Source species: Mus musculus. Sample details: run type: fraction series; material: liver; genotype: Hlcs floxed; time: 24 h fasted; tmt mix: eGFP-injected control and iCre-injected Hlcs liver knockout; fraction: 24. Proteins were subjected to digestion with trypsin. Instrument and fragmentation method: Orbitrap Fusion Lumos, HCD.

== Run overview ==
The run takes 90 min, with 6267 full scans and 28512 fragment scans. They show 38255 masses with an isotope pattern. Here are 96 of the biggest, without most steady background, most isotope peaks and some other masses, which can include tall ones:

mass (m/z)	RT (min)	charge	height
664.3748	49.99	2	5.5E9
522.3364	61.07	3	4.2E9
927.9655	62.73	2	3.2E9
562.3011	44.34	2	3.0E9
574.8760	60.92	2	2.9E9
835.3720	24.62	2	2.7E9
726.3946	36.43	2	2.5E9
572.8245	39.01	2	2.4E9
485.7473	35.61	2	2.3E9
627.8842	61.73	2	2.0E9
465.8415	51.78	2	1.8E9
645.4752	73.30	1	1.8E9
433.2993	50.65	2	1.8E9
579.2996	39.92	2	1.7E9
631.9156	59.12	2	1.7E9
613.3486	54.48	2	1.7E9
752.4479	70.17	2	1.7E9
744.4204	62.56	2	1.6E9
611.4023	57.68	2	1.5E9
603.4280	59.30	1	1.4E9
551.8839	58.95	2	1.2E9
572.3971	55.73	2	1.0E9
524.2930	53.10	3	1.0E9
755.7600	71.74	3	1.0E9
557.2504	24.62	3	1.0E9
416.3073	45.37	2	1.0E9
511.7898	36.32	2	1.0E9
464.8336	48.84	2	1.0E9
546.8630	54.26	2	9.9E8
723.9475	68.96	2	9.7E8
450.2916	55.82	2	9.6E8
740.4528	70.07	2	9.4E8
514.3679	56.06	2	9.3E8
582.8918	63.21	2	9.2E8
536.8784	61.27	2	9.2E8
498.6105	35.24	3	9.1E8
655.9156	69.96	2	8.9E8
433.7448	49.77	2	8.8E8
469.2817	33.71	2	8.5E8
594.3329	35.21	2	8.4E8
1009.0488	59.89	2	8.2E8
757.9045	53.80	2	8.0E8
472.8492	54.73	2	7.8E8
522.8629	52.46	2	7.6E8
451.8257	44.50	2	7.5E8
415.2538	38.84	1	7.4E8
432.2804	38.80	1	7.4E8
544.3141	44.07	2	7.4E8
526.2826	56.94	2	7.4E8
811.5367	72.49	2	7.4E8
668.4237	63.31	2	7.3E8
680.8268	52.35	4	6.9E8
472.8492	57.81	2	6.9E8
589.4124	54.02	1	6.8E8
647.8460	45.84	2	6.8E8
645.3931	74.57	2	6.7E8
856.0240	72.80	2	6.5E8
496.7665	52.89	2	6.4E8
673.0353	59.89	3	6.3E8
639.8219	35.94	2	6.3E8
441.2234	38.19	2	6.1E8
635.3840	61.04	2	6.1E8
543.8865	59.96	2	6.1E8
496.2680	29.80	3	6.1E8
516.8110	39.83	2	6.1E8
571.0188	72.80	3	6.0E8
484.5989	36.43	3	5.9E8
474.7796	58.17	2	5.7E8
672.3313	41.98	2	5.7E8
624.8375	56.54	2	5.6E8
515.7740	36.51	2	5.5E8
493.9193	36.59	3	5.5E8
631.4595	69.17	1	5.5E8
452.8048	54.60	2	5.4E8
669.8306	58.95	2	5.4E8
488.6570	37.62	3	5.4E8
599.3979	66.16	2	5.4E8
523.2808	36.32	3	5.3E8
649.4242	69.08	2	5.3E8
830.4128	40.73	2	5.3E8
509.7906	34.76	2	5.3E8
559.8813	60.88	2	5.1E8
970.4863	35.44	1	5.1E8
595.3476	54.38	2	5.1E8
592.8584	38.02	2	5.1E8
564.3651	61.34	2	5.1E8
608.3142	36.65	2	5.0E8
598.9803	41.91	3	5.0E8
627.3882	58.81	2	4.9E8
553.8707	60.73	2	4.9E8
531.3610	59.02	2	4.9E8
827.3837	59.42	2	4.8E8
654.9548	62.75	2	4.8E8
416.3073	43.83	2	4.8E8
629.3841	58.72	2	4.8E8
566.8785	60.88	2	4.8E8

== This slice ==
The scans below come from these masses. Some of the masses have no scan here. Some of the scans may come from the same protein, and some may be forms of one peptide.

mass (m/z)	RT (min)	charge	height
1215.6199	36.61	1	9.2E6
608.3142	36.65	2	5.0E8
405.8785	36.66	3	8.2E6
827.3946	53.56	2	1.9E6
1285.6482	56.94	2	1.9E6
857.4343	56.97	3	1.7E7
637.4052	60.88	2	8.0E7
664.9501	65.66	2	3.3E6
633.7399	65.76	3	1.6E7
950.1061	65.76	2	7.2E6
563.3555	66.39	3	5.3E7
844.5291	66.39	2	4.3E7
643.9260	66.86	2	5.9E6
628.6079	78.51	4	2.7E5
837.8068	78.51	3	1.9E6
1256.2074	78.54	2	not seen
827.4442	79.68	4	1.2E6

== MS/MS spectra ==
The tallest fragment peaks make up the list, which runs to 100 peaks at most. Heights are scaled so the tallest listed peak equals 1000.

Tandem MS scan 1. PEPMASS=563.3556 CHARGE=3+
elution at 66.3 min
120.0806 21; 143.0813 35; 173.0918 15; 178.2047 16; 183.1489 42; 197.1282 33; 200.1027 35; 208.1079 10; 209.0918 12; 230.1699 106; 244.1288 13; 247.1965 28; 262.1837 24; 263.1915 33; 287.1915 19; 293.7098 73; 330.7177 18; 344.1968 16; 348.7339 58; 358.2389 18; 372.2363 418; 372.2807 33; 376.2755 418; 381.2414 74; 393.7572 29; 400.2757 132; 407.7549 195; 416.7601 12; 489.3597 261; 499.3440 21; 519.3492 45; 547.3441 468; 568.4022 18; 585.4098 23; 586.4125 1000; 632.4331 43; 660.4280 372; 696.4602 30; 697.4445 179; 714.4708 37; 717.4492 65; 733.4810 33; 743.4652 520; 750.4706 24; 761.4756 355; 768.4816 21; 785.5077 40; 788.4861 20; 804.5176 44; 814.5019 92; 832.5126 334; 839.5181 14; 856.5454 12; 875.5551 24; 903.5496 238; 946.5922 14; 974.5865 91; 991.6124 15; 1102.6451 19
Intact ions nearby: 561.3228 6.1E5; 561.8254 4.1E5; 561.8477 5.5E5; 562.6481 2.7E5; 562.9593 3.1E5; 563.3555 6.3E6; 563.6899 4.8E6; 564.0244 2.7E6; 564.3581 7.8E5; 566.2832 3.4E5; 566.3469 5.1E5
Matched peaks: {"y1 +K[+229.1629]": 376.2755, "y2 +L": 489.3597, "y3 +P": 586.4125, "y3^2": 293.7098, "y4 +Q": 714.4708, "y5 +A": 785.5077, "y6 +A": 856.5454, "y9^3 +LTA": 381.2414, "b1 +[+229.1629]-G": 287.1915, "b2 +L": 400.2757, "b3 +F": 547.3441, "b4 +L": 660.4280, "b5 +T": 761.4756, "b6 +A": 832.5126, "b7 +A": 903.5496, "b8 +A": 974.5865, "b9 +Q": 1102.6451, "y3-H2O": 568.4022, "y4-H2O": 696.4602, "y4-NH3": 697.4445, "y5-NH3": 768.4816, "y6-NH3": 839.5181, "b5-H2O": 743.4652, "b6-H2O": 814.5019, "a2": 372.2807, "a3": 519.3492, "a4": 632.4331, "a5": 733.4810, "a6": 804.5176, "a7": 875.5551, "a8": 946.5922, "internal-AA": 143.0813, "internal-TA": 173.0918, "internal-AQ": 200.1027, "internal-TAA": 244.1288, "imm F": 120.0806, "whole tag": 230.1699}
Leading candidate: [+229.1629]-GLFLTAAAQPLK[+229.1629] (very strong, 99%)
Protein: Triokinase/FMN cyclase (Tkfc, Q8VC30)

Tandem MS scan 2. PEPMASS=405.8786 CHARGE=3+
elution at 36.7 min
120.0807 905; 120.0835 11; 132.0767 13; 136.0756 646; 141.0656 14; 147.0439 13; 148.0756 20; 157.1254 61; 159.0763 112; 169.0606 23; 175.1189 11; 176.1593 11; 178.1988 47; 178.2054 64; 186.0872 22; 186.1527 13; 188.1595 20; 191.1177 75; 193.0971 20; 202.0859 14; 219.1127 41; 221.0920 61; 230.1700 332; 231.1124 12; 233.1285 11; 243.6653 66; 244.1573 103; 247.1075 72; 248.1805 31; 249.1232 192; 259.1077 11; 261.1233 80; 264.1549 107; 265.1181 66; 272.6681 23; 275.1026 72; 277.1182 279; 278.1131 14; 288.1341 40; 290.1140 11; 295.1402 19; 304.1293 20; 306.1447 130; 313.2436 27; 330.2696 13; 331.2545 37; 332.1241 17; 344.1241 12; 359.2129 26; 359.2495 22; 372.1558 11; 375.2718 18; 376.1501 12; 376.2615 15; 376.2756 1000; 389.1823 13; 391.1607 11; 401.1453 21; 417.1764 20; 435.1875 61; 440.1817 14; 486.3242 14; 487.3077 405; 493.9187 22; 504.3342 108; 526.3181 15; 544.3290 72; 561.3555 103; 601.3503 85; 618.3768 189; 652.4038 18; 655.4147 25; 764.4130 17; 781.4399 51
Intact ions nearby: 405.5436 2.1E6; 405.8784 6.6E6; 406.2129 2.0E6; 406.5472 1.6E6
Matched peaks: {"y1 +K[+229.1629]": 376.2756, "y2 +Q": 504.3342, "y3 +G": 561.3555, "y4 +G": 618.3768, "y5 +Y": 781.4399, "b2 +SA": 159.0763, "b3 +F": 306.1447, "b4 +E": 435.1875, "y1-NH3": 359.2495, "y2-H2O": 486.3242, "y2-NH3": 487.3077, "y2-NH3^2": 244.1573, "y3-NH3": 544.3290, "y3-NH3^2": 272.6681, "y4-NH3": 601.3503, "y5-NH3": 764.4130, "b2-H2O": 141.0656, "b3-H2O": 288.1341, "b4-H2O": 417.1764, "internal-GQ": 186.0872, "internal-AF-CO": 191.1177, "internal-YG-CO": 193.0971, "internal-AF": 219.1127, "internal-YG": 221.0920, "internal-FE-CO": 249.1232, "internal-FE-H2O": 259.1077, "internal-FE": 277.1182, "internal-YGG": 278.1131, "internal-FEY": 440.1817, "imm F": 120.0807, "imm Y": 136.0756, "whole tag": 230.1700}
Leading candidate: SAFEYGGQK[+229.1629] (very strong, 99%)
Protein: Delta-1-pyrroline-5-carboxylate dehydrogenase, mitochondrial (Aldh4a1, Q8CHT0)

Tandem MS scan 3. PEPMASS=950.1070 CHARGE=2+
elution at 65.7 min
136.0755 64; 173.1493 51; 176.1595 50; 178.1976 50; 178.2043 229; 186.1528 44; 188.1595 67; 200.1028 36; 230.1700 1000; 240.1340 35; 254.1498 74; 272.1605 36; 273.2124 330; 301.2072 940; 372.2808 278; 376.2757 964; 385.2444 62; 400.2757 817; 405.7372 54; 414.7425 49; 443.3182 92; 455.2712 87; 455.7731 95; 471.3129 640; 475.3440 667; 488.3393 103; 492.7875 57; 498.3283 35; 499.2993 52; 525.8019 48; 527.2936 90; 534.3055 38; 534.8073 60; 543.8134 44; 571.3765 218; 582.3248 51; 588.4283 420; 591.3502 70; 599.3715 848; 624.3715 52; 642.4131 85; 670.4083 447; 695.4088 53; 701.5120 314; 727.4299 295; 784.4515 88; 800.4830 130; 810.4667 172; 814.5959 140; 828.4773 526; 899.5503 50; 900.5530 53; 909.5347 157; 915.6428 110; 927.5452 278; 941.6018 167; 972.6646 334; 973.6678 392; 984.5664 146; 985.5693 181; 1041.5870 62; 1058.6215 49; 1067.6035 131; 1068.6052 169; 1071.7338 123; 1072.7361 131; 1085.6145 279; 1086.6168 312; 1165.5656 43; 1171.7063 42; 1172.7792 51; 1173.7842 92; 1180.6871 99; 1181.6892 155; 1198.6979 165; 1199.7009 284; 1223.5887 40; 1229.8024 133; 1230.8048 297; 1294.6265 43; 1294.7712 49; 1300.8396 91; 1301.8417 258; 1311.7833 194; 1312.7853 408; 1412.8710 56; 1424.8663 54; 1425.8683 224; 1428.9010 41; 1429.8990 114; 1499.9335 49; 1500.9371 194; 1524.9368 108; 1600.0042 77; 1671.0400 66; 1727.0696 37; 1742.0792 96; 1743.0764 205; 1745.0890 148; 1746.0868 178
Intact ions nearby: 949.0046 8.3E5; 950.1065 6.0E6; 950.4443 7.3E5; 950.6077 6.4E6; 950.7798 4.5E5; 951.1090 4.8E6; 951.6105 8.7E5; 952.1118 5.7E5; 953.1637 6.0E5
Matched peaks: {"y1 +K[+229.1629]": 376.2757, "y2 +V": 475.3440, "y3 +I": 588.4283, "y4 +L": 701.5120, "y5 +L": 814.5959, "y6 +T": 915.6428, "y7 +G": 972.6646, "y8 +V": 1071.7338, "y9 +T": 1172.7792, "y10 +G": 1229.8024, "y11 +A": 1300.8396, "y12 +Q": 1428.9010, "y13 +A": 1499.9335, "b1 +[+229.1629]-A": 301.2072, "b2 +V": 400.2757, "b3 +A": 471.3129, "b4 +Q": 599.3715, "b5 +A": 670.4083, "b6 +G": 727.4299, "b7 +T": 828.4773, "b8 +V": 927.5452, "b9 +G": 984.5664, "b10 +T": 1085.6145, "b11 +L": 1198.6979, "b12 +L": 1311.7833, "b13 +I": 1424.8663, "y11-NH3^2": 642.4131, "b7-H2O": 810.4667, "b8-H2O": 909.5347, "b10-H2O": 1067.6035, "b11-H2O": 1180.6871, "a1": 273.2124, "a2": 372.2808, "a3": 443.3182, "a4": 571.3765, "a7": 800.4830, "a8": 899.5503, "internal-AQ": 200.1028, "internal-GTL-H2O": 254.1498, "internal-GTL": 272.1605, "internal-GTLL": 385.2444, "whole tag": 230.1700, "a8 M+1": 900.5530, "y7 M+1": 973.6678, "b9 M+1": 985.5693, "b10-H2O M+1": 1068.6052, "y8 M+1": 1072.7361, "b10 M+1": 1086.6168}
Leading candidate: [+229.1629]-AVAQAGTVGTLLIVK[+229.1629] (very strong, 99%)
Protein: Triokinase/FMN cyclase (Tkfc, Q8VC30)

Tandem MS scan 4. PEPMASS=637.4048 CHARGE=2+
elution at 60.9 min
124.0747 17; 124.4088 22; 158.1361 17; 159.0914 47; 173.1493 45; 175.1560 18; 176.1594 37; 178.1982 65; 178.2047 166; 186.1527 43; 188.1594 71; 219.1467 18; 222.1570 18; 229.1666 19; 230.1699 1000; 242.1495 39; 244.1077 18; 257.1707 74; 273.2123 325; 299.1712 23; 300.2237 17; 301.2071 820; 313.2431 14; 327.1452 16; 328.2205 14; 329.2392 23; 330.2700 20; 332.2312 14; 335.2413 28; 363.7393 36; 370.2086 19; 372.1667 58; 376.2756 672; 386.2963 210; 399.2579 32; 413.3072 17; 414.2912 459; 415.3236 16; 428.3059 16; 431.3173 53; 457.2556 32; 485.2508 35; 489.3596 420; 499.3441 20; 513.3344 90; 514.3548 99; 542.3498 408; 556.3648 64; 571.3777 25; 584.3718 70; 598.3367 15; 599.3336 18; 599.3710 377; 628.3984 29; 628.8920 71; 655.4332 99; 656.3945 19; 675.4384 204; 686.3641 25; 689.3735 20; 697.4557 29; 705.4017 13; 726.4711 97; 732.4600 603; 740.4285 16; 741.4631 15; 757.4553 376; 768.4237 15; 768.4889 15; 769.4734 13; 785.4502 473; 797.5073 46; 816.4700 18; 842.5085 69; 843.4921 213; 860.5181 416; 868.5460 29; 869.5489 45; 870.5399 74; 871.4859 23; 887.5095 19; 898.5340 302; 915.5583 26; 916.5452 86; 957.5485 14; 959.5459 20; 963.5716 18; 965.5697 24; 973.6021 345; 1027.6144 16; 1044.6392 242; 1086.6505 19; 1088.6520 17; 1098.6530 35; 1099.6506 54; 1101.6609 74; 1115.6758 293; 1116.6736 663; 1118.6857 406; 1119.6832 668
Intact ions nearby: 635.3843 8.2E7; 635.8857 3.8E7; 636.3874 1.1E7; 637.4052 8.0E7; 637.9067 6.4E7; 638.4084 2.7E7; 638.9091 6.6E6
Matched peaks: {"y1 +K[+229.1629]": 376.2756, "y2 +L": 489.3596, "y3 +W": 675.4384, "y4 +G": 732.4600, "y5 +Q": 860.5181, "y6 +I": 973.6021, "b1 +[+229.1629]-A": 301.2071, "b2 +I": 414.2912, "b3 +Q": 542.3498, "b4 +G": 599.3710, "b5 +W": 785.4502, "b6 +L": 898.5340, "y5-NH3": 843.4921, "b5-NH3": 768.4237, "a1": 273.2123, "a2": 386.2963, "a3": 514.3548, "a4": 571.3777, "a5": 757.4553, "a6": 870.5399, "parent-H2O^2": 628.3984, "parent-NH3^2": 628.8920, "internal-IQ": 242.1495, "internal-GW": 244.1077, "internal-IQG": 299.1712, "internal-QGW": 372.1667, "internal-IQGW": 485.2508, "imm W": 159.0914, "whole tag": 230.1699}
Leading candidate: [+229.1629]-AIQGWLK[+229.1629] (very strong, 99%)
Protein: Triokinase/FMN cyclase (Tkfc, Q8VC30)

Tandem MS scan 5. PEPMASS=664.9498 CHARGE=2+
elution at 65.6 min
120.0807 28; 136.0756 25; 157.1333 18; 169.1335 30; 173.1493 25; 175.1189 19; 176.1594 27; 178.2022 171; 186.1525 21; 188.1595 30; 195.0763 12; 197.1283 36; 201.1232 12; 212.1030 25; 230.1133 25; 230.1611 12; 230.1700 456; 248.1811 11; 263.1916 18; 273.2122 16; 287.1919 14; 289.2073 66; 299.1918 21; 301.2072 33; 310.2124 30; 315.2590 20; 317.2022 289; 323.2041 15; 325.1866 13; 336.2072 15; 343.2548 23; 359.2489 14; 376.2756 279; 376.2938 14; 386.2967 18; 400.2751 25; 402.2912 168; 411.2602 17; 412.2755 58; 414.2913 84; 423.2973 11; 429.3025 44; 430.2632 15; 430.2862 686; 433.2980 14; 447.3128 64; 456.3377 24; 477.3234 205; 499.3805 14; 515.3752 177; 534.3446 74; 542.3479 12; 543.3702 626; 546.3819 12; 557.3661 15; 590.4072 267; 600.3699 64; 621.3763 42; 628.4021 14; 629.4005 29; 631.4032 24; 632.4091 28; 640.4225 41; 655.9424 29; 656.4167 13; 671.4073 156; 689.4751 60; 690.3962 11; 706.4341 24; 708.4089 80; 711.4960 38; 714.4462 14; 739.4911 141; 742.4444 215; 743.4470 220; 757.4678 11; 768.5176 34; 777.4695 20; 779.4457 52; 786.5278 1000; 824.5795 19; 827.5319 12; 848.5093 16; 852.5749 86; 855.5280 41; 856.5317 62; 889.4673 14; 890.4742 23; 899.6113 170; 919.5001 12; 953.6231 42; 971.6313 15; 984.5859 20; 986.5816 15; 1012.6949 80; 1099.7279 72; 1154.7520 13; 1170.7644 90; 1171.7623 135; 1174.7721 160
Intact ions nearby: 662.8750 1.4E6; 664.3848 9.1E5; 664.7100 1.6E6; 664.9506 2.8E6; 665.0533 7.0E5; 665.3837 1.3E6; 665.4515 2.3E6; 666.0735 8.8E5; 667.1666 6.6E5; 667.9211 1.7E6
Matched peaks: {"y1 +K[+229.1629]": 376.2756, "y2 +T": 477.3234, "y3 +L": 590.4072, "y4 +V": 689.4751, "y5 +P": 786.5278, "y6 +L": 899.6113, "y7 +L": 1012.6949, "b1 +[+229.1629]-S": 317.2022, "b2 +L": 430.2862, "b3 +L": 543.3702, "b4 +P": 640.4225, "b5 +V": 739.4911, "b6 +L": 852.5749, "b7 +T": 953.6231, "y1-NH3": 359.2489, "y5-H2O": 768.5176, "b2-H2O": 412.2755, "a1": 289.2073, "a2": 402.2912, "a3": 515.3752, "a5": 711.4960, "a6": 824.5795, "parent-H2O^2": 655.9424, "internal-PV-CO": 169.1335, "internal-PV": 197.1283, "internal-LPV": 310.2124, "internal-PVLT": 411.2602, "internal-LLPV": 423.2973, "whole tag": 230.1700}
Leading candidate: [+229.1629]-SLLPVLTK[+229.1629] (very strong, 99%)
Protein: Triokinase/FMN cyclase (Tkfc, Q8VC30)

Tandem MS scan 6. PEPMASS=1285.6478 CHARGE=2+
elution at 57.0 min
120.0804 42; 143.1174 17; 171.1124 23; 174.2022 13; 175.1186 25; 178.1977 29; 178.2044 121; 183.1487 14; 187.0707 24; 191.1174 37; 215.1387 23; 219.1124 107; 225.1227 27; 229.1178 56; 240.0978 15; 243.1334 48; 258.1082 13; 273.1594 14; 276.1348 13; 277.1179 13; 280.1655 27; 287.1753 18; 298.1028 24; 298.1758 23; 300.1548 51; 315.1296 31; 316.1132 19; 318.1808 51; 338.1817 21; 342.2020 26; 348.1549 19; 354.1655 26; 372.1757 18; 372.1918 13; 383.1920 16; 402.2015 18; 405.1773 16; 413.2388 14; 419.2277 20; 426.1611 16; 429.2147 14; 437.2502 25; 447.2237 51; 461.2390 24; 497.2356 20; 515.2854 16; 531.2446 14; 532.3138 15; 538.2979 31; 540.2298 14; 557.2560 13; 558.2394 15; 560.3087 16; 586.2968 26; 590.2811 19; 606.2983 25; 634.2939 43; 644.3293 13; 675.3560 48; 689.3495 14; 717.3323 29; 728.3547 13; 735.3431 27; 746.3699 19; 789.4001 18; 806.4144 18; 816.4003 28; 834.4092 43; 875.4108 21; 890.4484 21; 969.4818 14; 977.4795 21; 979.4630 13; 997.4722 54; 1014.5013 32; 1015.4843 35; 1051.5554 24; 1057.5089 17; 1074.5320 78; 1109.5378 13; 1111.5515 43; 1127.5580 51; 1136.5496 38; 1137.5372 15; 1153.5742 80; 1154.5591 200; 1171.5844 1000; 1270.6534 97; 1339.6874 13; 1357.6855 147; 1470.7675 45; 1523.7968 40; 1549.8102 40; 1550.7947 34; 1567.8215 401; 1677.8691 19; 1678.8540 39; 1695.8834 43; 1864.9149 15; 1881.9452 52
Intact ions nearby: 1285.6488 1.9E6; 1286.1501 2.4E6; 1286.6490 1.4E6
Matched peaks: {"y1 +R": 175.1186, "y2 +Y": 338.1817, "y3 +V": 437.2502, "y4 +T": 538.2979, "y5 +H": 675.3560, "y6 +N": 789.4001, "y7 +T": 890.4484, "y8 +S": 977.4795, "y9 +P": 1074.5320, "y10 +P": 1171.5844, "y11 +V": 1270.6534, "y12 +S": 1357.6855, "y13 +I": 1470.7675, "y14 +P": 1567.8215, "y15 +Q": 1695.8834, "y17 +GE": 1881.9452, "b2 +FA": 219.1124, "b3 +V": 318.1808, "b4 +E": 447.2237, "b5 +L": 560.3087, "b6 +E": 689.3495, "b7 +G": 746.3699, "b8 +E": 875.4108, "y9-NH3": 1057.5089, "y10-H2O": 1153.5742, "y10-NH3": 1154.5591, "y14-H2O": 1549.8102, "y14-NH3": 1550.7947, "y15-H2O": 1677.8691, "y15-NH3": 1678.8540, "y17-NH3": 1864.9149, "b4-H2O": 429.2147, "b7-H2O": 728.3547, "a2": 191.1174, "a4": 419.2277, "a5": 532.3138, "internal-AV-CO": 143.1174, "internal-AV": 171.1124, "internal-EG": 187.0707, "internal-EL-CO": 215.1387, "internal-EL-H2O": 225.1227, "internal-VE": 229.1178, "internal-EQ-H2O": 240.0978, "internal-EL": 243.1334, "internal-EQ": 258.1082, "internal-PIS-H2O": 280.1655, "internal-EGE-H2O": 298.1028, "internal-PIS": 298.1758, "internal-AVE": 300.1548, "internal-GEQ": 315.1296, "internal-EGE": 316.1132, "internal-VEL": 342.2020, "internal-ELE-H2O": 354.1655, "internal-ELE": 372.1757, "internal-PPST": 383.1920, "internal-AVEL": 413.2388, "internal-PPSTN": 497.2356, "internal-PPSTNH": 634.2939, "imm F": 120.0804}
Leading candidate: FAVELEGEQPISVPPSTNHTVYR (very strong, 99%)
Protein: Delta-1-pyrroline-5-carboxylate dehydrogenase, mitochondrial (Aldh4a1, Q8CHT0)

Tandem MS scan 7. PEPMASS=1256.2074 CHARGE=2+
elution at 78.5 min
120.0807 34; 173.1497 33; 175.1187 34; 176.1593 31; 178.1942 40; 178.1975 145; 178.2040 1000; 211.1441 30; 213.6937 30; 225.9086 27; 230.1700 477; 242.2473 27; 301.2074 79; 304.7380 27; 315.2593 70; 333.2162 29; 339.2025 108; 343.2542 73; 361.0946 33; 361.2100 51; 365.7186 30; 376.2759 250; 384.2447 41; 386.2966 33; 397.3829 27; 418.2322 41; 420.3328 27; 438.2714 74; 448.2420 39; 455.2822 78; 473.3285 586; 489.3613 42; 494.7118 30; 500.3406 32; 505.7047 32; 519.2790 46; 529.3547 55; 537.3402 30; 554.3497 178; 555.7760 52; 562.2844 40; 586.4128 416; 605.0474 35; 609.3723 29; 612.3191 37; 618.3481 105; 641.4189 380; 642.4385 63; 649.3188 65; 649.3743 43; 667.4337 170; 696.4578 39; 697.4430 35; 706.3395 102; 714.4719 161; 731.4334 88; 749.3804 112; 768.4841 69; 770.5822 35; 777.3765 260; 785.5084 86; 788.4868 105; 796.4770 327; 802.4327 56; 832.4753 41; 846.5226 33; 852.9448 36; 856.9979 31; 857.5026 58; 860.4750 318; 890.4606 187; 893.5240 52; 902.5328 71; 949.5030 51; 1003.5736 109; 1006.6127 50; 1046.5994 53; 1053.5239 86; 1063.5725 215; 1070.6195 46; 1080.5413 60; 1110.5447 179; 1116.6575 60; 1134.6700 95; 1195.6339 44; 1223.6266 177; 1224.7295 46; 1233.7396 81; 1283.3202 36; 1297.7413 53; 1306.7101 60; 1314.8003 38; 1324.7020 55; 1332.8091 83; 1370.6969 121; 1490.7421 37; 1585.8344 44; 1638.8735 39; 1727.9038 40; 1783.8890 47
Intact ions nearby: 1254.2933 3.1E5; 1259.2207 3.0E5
Compared with scan 1, the neutral mass is about 823.36 Da heavier. Recurring here: that scan's y1, y2, y3, y4 and y5. Moved by the same mass: that scan's b1 to 1110.5447 (b10 here), b2 to 1223.6266 (b11 here), b3 to 1370.6969 (b12 here).
Matched peaks: {"y1 +K[+229.1629]": 376.2759, "y2 +L": 489.3613, "y3 +P": 586.4128, "y4 +Q": 714.4719, "y5 +A": 785.5084, "b1 +[+229.1629]-M": 361.2100, "b2 +G": 418.2322, "b4 +GS": 562.2844, "b5 +S": 649.3188, "b6 +G": 706.3395, "b7 +A": 777.3765, "b8 +L": 890.4606, "b9 +Y": 1053.5239, "b10 +G": 1110.5447, "b11 +L": 1223.6266, "b12 +F": 1370.6969, "y4-H2O": 696.4578, "y4-NH3": 697.4430, "y5-NH3": 768.4841, "a1": 333.2162, "a7": 749.3804, "a11": 1195.6339, "internal-QPL": 339.2025, "imm F": 120.0807, "whole tag": 230.1700}
Leading candidate: [+229.1629]-MGGSSGALYGLFLTAAAQPLK[+229.1629] (very strong, 99%)
Protein: Triokinase/FMN cyclase (Tkfc, Q8VC30)

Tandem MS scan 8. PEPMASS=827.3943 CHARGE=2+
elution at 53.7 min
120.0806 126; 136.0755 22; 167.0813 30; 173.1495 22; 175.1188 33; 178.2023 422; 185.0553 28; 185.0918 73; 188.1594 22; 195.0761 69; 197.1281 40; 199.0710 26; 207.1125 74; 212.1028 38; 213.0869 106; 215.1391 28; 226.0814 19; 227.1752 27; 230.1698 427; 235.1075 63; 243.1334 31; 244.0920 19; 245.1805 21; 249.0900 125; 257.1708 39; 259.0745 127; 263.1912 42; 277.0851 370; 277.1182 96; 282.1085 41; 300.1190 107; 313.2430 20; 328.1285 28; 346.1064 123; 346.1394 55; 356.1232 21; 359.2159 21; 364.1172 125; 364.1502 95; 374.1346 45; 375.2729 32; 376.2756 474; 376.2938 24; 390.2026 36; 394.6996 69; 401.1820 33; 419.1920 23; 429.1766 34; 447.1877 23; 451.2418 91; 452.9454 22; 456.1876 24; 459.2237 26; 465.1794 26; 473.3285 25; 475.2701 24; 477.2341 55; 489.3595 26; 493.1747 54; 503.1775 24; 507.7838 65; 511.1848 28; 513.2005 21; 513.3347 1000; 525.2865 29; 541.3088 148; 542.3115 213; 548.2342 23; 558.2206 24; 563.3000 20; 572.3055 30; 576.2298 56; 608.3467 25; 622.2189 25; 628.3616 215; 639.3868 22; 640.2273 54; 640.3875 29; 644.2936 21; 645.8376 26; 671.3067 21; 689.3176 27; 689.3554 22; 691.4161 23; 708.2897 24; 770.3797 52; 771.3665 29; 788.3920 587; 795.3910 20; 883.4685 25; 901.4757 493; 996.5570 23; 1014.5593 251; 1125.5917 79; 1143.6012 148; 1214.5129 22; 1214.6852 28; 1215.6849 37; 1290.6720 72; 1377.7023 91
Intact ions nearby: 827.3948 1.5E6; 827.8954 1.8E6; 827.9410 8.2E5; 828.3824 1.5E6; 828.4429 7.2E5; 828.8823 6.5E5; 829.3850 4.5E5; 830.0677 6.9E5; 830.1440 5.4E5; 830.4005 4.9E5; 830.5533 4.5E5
Matched peaks: {"y1 +K[+229.1629]": 376.2756, "y2 +H": 513.3347, "y3 +D": 628.3616, "y4 +C[+57.0215]": 788.3920, "y5 +L": 901.4757, "y5^2": 451.2418, "y6 +L": 1014.5593, "y6^2": 507.7838, "y7 +E": 1143.6012, "y7^2": 572.3055, "y8 +F": 1290.6720, "y8^2": 645.8376, "y9 +S": 1377.7023, "y9^2": 689.3554, "b2 +M[+15.9949]E": 277.0851, "b3 +S": 364.1172, "b4 +F": 511.1848, "b5 +E": 640.2273, "y4-H2O": 770.3797, "y4-NH3": 771.3665, "y5-H2O": 883.4685, "y6-H2O": 996.5570, "y7-H2O": 1125.5917, "y7-H2O^2": 563.3000, "b2-CH4SO": 213.0869, "b2-H2O": 259.0745, "b3-CH4SO": 300.1190, "b3-H2O": 346.1064, "b4-CH4SO": 447.1877, "b4-H2O": 493.1747, "b5-CH4SO": 576.2298, "b5-H2O": 622.2189, "b6-CH4SO": 689.3176, "b10-CH4SO": 1214.5129, "a2": 249.0900, "parent-CH4SO^2": 795.3910, "internal-SF-CO": 207.1125, "internal-EL-CO": 215.1391, "internal-LL": 227.1752, "internal-SF": 235.1075, "internal-EL": 243.1334, "internal-FE": 277.1182, "internal-ESF-H2O": 346.1394, "internal-ESF": 364.1502, "internal-FEL": 390.2026, "internal-SFEL": 477.2341, "imm F": 120.0806, "whole tag": 230.1698}
Leading candidate: M[+15.9949]ESFELLC[+57.0215]DHK[+229.1629] (very strong, 99%)
Protein: Regulator of microtubule dynamics protein 2 (Rmdn2, Q8BSE0)

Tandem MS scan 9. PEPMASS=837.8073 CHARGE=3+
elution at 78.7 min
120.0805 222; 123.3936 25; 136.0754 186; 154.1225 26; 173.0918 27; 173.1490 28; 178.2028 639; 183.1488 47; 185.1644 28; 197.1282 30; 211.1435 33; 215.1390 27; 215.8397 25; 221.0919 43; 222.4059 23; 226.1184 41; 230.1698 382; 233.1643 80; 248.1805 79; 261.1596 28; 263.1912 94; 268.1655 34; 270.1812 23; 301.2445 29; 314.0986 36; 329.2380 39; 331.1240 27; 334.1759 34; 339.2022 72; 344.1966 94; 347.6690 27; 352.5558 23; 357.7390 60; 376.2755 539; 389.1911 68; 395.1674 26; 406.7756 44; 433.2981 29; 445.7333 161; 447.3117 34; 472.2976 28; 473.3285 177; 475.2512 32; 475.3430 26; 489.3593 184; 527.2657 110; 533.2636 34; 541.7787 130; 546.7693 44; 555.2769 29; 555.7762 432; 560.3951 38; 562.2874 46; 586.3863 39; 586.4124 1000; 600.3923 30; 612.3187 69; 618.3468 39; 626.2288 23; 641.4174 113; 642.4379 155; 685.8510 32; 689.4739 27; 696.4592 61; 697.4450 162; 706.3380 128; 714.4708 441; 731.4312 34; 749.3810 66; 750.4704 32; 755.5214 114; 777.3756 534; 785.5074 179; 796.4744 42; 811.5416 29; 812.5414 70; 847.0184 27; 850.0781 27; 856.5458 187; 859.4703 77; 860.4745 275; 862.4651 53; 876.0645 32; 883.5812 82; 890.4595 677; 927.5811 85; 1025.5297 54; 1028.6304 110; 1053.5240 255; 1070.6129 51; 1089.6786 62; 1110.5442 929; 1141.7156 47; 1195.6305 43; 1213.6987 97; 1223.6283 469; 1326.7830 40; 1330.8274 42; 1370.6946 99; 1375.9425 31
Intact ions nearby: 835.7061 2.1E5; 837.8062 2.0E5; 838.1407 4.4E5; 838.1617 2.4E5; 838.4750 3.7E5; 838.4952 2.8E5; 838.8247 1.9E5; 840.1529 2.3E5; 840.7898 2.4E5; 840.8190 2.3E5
Same neutral mass as scan 7, at another charge and at about the same time. The peaks in common include scan 7's b10, b11, b12, y1, y2, y3, y4 and y5.
Matched peaks: {"y1 +K[+229.1629]": 376.2755, "y2 +L": 489.3593, "y3 +P": 586.4124, "y4 +Q": 714.4708, "y4^2": 357.7390, "y5 +A": 785.5074, "y6 +A": 856.5458, "y7 +A": 927.5811, "y8 +T": 1028.6304, "y9 +L": 1141.7156, "b3 +[+229.1629]-MGG": 475.2512, "b4 +S": 562.2874, "b6 +SG": 706.3380, "b7 +A": 777.3756, "b8 +L": 890.4595, "b9 +Y": 1053.5240, "b10 +G": 1110.5442, "b11 +L": 1223.6283, "b12 +F": 1370.6946, "y4-H2O": 696.4592, "y4-NH3": 697.4450, "a7": 749.3810, "a8": 862.4651, "a9": 1025.5297, "a11": 1195.6305, "internal-TA": 173.0918, "internal-PL-CO": 183.1488, "internal-LT-H2O": 197.1282, "internal-PL": 211.1435, "internal-LT": 215.1390, "internal-YG": 221.0919, "internal-QP": 226.1184, "internal-LF-CO": 233.1643, "internal-LF": 261.1596, "internal-LYG": 334.1759, "internal-QPL": 339.2022, "imm F": 120.0805, "imm Y": 136.0754, "whole tag": 230.1698}
Leading candidate: [+229.1629]-MGGSSGALYGLFLTAAAQPLK[+229.1629] (very strong, 99%)
Protein: Triokinase/FMN cyclase (Tkfc, Q8VC30)

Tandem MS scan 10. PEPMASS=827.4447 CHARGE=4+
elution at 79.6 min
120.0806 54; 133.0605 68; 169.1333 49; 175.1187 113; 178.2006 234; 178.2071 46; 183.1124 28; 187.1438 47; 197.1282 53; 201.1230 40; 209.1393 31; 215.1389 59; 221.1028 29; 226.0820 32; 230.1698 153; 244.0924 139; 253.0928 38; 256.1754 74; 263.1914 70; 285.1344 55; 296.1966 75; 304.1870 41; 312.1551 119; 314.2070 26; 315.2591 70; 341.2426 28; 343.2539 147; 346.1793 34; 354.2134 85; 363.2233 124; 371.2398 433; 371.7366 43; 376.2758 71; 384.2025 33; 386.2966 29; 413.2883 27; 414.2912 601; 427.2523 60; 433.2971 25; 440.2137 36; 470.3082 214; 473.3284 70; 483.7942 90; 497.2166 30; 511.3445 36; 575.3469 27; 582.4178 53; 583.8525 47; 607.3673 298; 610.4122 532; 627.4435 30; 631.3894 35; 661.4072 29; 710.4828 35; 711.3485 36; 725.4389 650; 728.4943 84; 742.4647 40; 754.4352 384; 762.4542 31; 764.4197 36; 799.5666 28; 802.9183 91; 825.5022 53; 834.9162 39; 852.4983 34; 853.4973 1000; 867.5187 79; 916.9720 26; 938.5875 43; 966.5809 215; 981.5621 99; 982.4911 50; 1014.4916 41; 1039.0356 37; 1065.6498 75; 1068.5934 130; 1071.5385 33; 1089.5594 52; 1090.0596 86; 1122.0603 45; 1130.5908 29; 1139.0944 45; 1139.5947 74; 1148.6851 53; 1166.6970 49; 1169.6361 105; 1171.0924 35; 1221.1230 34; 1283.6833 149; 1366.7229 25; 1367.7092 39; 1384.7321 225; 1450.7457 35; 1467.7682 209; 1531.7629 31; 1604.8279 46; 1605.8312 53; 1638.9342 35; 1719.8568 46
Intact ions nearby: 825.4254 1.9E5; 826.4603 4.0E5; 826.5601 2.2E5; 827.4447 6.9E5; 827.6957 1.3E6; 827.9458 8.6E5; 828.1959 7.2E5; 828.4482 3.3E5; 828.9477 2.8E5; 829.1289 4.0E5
Matched peaks: {"y1 +R": 175.1187, "y3 +PV": 371.2398, "y4 +V": 470.3082, "y5 +H": 607.3673, "y5^2": 304.1870, "y6 +F": 754.4352, "y7 +I": 867.5187, "y8 +N": 981.5621, "y9 +S": 1068.5934, "y10 +T": 1169.6361, "y11 +N": 1283.6833, "y12 +T": 1384.7321, "y13 +M[+15.9949]": 1531.7629, "y14^2 +H": 834.9162, "y17^2 +MLD": 1014.4916, "y20^2 +VTL": 1171.0924, "b1 +[+229.1629]-I": 343.2539, "b2 +A": 414.2912, "b3 +P": 511.3445, "b4 +V": 610.4122, "b5 +D": 725.4389, "b6 +Q": 853.4973, "b7 +I": 966.5809, "b8 +V": 1065.6498, "b9 +T": 1166.6970, "b13": 1638.9342, "y2-H2O": 256.1754, "y3-NH3": 354.2134, "y12-H2O": 1366.7229, "y12-NH3": 1367.7092, "y13-CH4SO": 1467.7682, "y14-CH4SO": 1604.8279, "y14-CH4SO^2": 802.9183, "y15-CH4SO": 1719.8568, "y17-CH4SO^2": 982.4911, "y20-CH4SO^2": 1139.0944, "b9-H2O": 1148.6851, "a1": 315.2591, "a2": 386.2966, "a4": 582.4178, "a6": 825.5022, "a7": 938.5875, "internal-PV-CO": 169.1333, "internal-VT-H2O": 183.1124, "internal-TL-CO": 187.1438, "internal-PV": 197.1282, "internal-VT": 201.1230, "internal-TL": 215.1389, "internal-DQ": 244.0924, "internal-DH": 253.0928, "internal-FH": 285.1344, "internal-VPV": 296.1966, "internal-PVD": 312.1551, "internal-IVT": 314.2070, "internal-TLM": 346.1793, "internal-FHV": 384.2025, "internal-PVDQ": 440.2137, "internal-MLDH": 497.2166, "imm F": 120.0806, "whole tag": 230.1698, "y20-CH4SO^2 M+1": 1139.5947, "y14-CH4SO M+1": 1605.8312}
Leading candidate: [+229.1629]-IAPVDQIVTLMLDHM[+15.9949]TNTSNIFHVPVR (very strong, 99%)
Protein: Triokinase/FMN cyclase (Tkfc, Q8VC30)

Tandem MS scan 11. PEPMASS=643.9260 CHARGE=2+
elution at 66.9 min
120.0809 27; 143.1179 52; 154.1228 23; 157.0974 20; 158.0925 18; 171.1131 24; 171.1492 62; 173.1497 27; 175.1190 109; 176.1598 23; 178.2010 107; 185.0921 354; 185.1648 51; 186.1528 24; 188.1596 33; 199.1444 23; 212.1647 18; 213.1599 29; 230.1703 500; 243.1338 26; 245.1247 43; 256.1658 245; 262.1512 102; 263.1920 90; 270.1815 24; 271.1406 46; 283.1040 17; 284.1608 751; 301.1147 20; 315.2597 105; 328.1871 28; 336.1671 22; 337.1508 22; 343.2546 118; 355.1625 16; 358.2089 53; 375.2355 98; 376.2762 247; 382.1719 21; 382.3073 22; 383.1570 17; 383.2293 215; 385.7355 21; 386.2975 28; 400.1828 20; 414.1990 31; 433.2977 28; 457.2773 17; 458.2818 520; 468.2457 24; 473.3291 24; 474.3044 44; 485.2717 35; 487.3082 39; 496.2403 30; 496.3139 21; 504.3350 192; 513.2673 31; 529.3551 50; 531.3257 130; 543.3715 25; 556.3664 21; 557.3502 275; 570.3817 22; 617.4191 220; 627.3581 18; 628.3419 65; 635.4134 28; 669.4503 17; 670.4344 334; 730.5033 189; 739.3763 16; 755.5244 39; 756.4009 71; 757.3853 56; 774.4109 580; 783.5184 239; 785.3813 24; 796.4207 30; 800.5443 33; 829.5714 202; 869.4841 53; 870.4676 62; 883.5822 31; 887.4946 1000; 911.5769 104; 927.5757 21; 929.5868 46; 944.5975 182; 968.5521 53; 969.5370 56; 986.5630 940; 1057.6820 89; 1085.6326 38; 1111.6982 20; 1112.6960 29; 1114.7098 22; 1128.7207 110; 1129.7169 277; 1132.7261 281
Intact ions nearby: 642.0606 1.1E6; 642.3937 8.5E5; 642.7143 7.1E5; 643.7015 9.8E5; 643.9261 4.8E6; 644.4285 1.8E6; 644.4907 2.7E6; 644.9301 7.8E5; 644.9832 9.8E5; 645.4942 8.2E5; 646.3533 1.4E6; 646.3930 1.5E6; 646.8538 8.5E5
Matched peaks: {"y1 +K[+229.1629]": 376.2762, "y2 +Q": 504.3350, "y3 +L": 617.4191, "y4 +L": 730.5033, "y5 +V": 829.5714, "y6 +D": 944.5975, "b1 +[+229.1629]-L": 343.2546, "b2 +D": 458.2818, "b3 +V": 557.3502, "b4 +L": 670.4344, "b5 +L": 783.5184, "b6 +Q": 911.5769, "y2-NH3": 487.3082, "y6-NH3": 927.5757, "a1": 315.2597, "a3": 529.3551, "a5": 755.5244, "a6": 883.5822, "parent-NH3^2": 635.4134, "internal-DVL": 328.1871, "whole tag": 230.1703}
Leading candidate: [+229.1629]-LDVLLQK[+229.1629] (very strong, 99%)
Protein: Regulator of microtubule dynamics protein 2 (Rmdn2, Q8BSE0)

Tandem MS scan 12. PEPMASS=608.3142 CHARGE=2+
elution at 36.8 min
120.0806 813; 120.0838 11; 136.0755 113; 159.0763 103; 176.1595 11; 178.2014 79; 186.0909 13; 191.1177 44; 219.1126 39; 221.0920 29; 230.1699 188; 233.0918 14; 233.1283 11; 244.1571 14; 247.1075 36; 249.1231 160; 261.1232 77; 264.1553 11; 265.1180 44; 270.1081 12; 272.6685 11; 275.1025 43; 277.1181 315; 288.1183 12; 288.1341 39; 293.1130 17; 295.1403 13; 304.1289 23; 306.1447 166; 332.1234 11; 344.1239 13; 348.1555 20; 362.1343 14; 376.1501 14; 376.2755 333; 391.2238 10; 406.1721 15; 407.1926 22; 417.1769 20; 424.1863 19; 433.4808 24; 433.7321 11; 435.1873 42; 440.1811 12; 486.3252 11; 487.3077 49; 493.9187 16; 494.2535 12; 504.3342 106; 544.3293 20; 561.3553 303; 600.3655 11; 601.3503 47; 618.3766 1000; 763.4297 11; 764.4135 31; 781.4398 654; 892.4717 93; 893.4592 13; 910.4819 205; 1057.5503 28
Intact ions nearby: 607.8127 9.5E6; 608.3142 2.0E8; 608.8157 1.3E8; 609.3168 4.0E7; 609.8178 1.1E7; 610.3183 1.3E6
The same neutral mass as scan 2, in a different charge state and at about the same time. Recurring here: that scan's b2, b3, b4, y1, y2, y3, y4 and y5.
Matched peaks: {"y1 +K[+229.1629]": 376.2755, "y2 +Q": 504.3342, "y3 +G": 561.3553, "y4 +G": 618.3766, "y5 +Y": 781.4398, "y5^2": 391.2238, "y6 +E": 910.4819, "y7 +F": 1057.5503, "b2 +SA": 159.0763, "b3 +F": 306.1447, "b4 +E": 435.1873, "y2-H2O": 486.3252, "y2-NH3": 487.3077, "y3-NH3": 544.3293, "y4-H2O": 600.3655, "y4-NH3": 601.3503, "y5-NH3": 764.4135, "y6-H2O": 892.4717, "y6-NH3": 893.4592, "b3-H2O": 288.1341, "b4-H2O": 417.1769, "a4": 407.1926, "internal-AF-CO": 191.1177, "internal-AF": 219.1126, "internal-YG": 221.0920, "internal-FE-CO": 249.1231, "internal-EY-CO": 265.1180, "internal-EY-H2O": 275.1025, "internal-FE": 277.1181, "internal-EY": 293.1130, "internal-AFE": 348.1555, "internal-YGGQ": 406.1721, "internal-FEY": 440.1811, "imm F": 120.0806, "imm Y": 136.0755, "whole tag": 230.1699}
Leading candidate: SAFEYGGQK[+229.1629] (very strong, 99%)
Protein: Delta-1-pyrroline-5-carboxylate dehydrogenase, mitochondrial (Aldh4a1, Q8CHT0)

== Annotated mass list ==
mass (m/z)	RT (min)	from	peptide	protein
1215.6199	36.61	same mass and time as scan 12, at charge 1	SAFEYGGQK[+229.1629]	Aldh4a1
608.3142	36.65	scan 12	SAFEYGGQK[+229.1629]	Aldh4a1
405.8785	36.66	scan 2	SAFEYGGQK[+229.1629]	Aldh4a1
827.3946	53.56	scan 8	M[+15.9949]ESFELLC[+57.0215]DHK[+229.1629]	Rmdn2
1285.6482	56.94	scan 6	FAVELEGEQPISVPPSTNHTVYR	Aldh4a1
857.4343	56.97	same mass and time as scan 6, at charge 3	FAVELEGEQPISVPPSTNHTVYR	Aldh4a1
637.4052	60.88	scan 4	[+229.1629]-AIQGWLK[+229.1629]	Tkfc
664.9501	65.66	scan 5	[+229.1629]-SLLPVLTK[+229.1629]	Tkfc
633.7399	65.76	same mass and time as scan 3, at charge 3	[+229.1629]-AVAQAGTVGTLLIVK[+229.1629]	Tkfc
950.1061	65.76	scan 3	[+229.1629]-AVAQAGTVGTLLIVK[+229.1629]	Tkfc
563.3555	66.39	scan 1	[+229.1629]-GLFLTAAAQPLK[+229.1629]	Tkfc
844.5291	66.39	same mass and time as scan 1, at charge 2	[+229.1629]-GLFLTAAAQPLK[+229.1629]	Tkfc
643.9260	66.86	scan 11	[+229.1629]-LDVLLQK[+229.1629]	Rmdn2
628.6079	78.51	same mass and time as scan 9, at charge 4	[+229.1629]-MGGSSGALYGLFLTAAAQPLK[+229.1629]	Tkfc
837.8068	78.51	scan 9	[+229.1629]-MGGSSGALYGLFLTAAAQPLK[+229.1629]	Tkfc
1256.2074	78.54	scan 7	[+229.1629]-MGGSSGALYGLFLTAAAQPLK[+229.1629]	Tkfc
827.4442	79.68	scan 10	[+229.1629]-IAPVDQIVTLMLDHM[+15.9949]TNTSNIFHVPVR	Tkfc

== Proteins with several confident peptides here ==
- Scans 1, 3, 4, 5, 7, 9 and 10: 6 peptides of Triokinase/FMN cyclase (Tkfc, Q8VC30). These scans cover residues 95-109, 231-257, 414-420, 443-463 and 515-522 of its 578 residues.
- Scans 2, 6 and 12: 2 peptides of Delta-1-pyrroline-5-carboxylate dehydrogenase, mitochondrial (Aldh4a1, Q8CHT0). These scans cover residues 175-197 and 338-346 of its 562 residues.
- Scans 8 and 11: 2 peptides of Regulator of microtubule dynamics protein 2 (Rmdn2, Q8BSE0). These scans cover residues 179-185 and 197-207 of its 410 residues.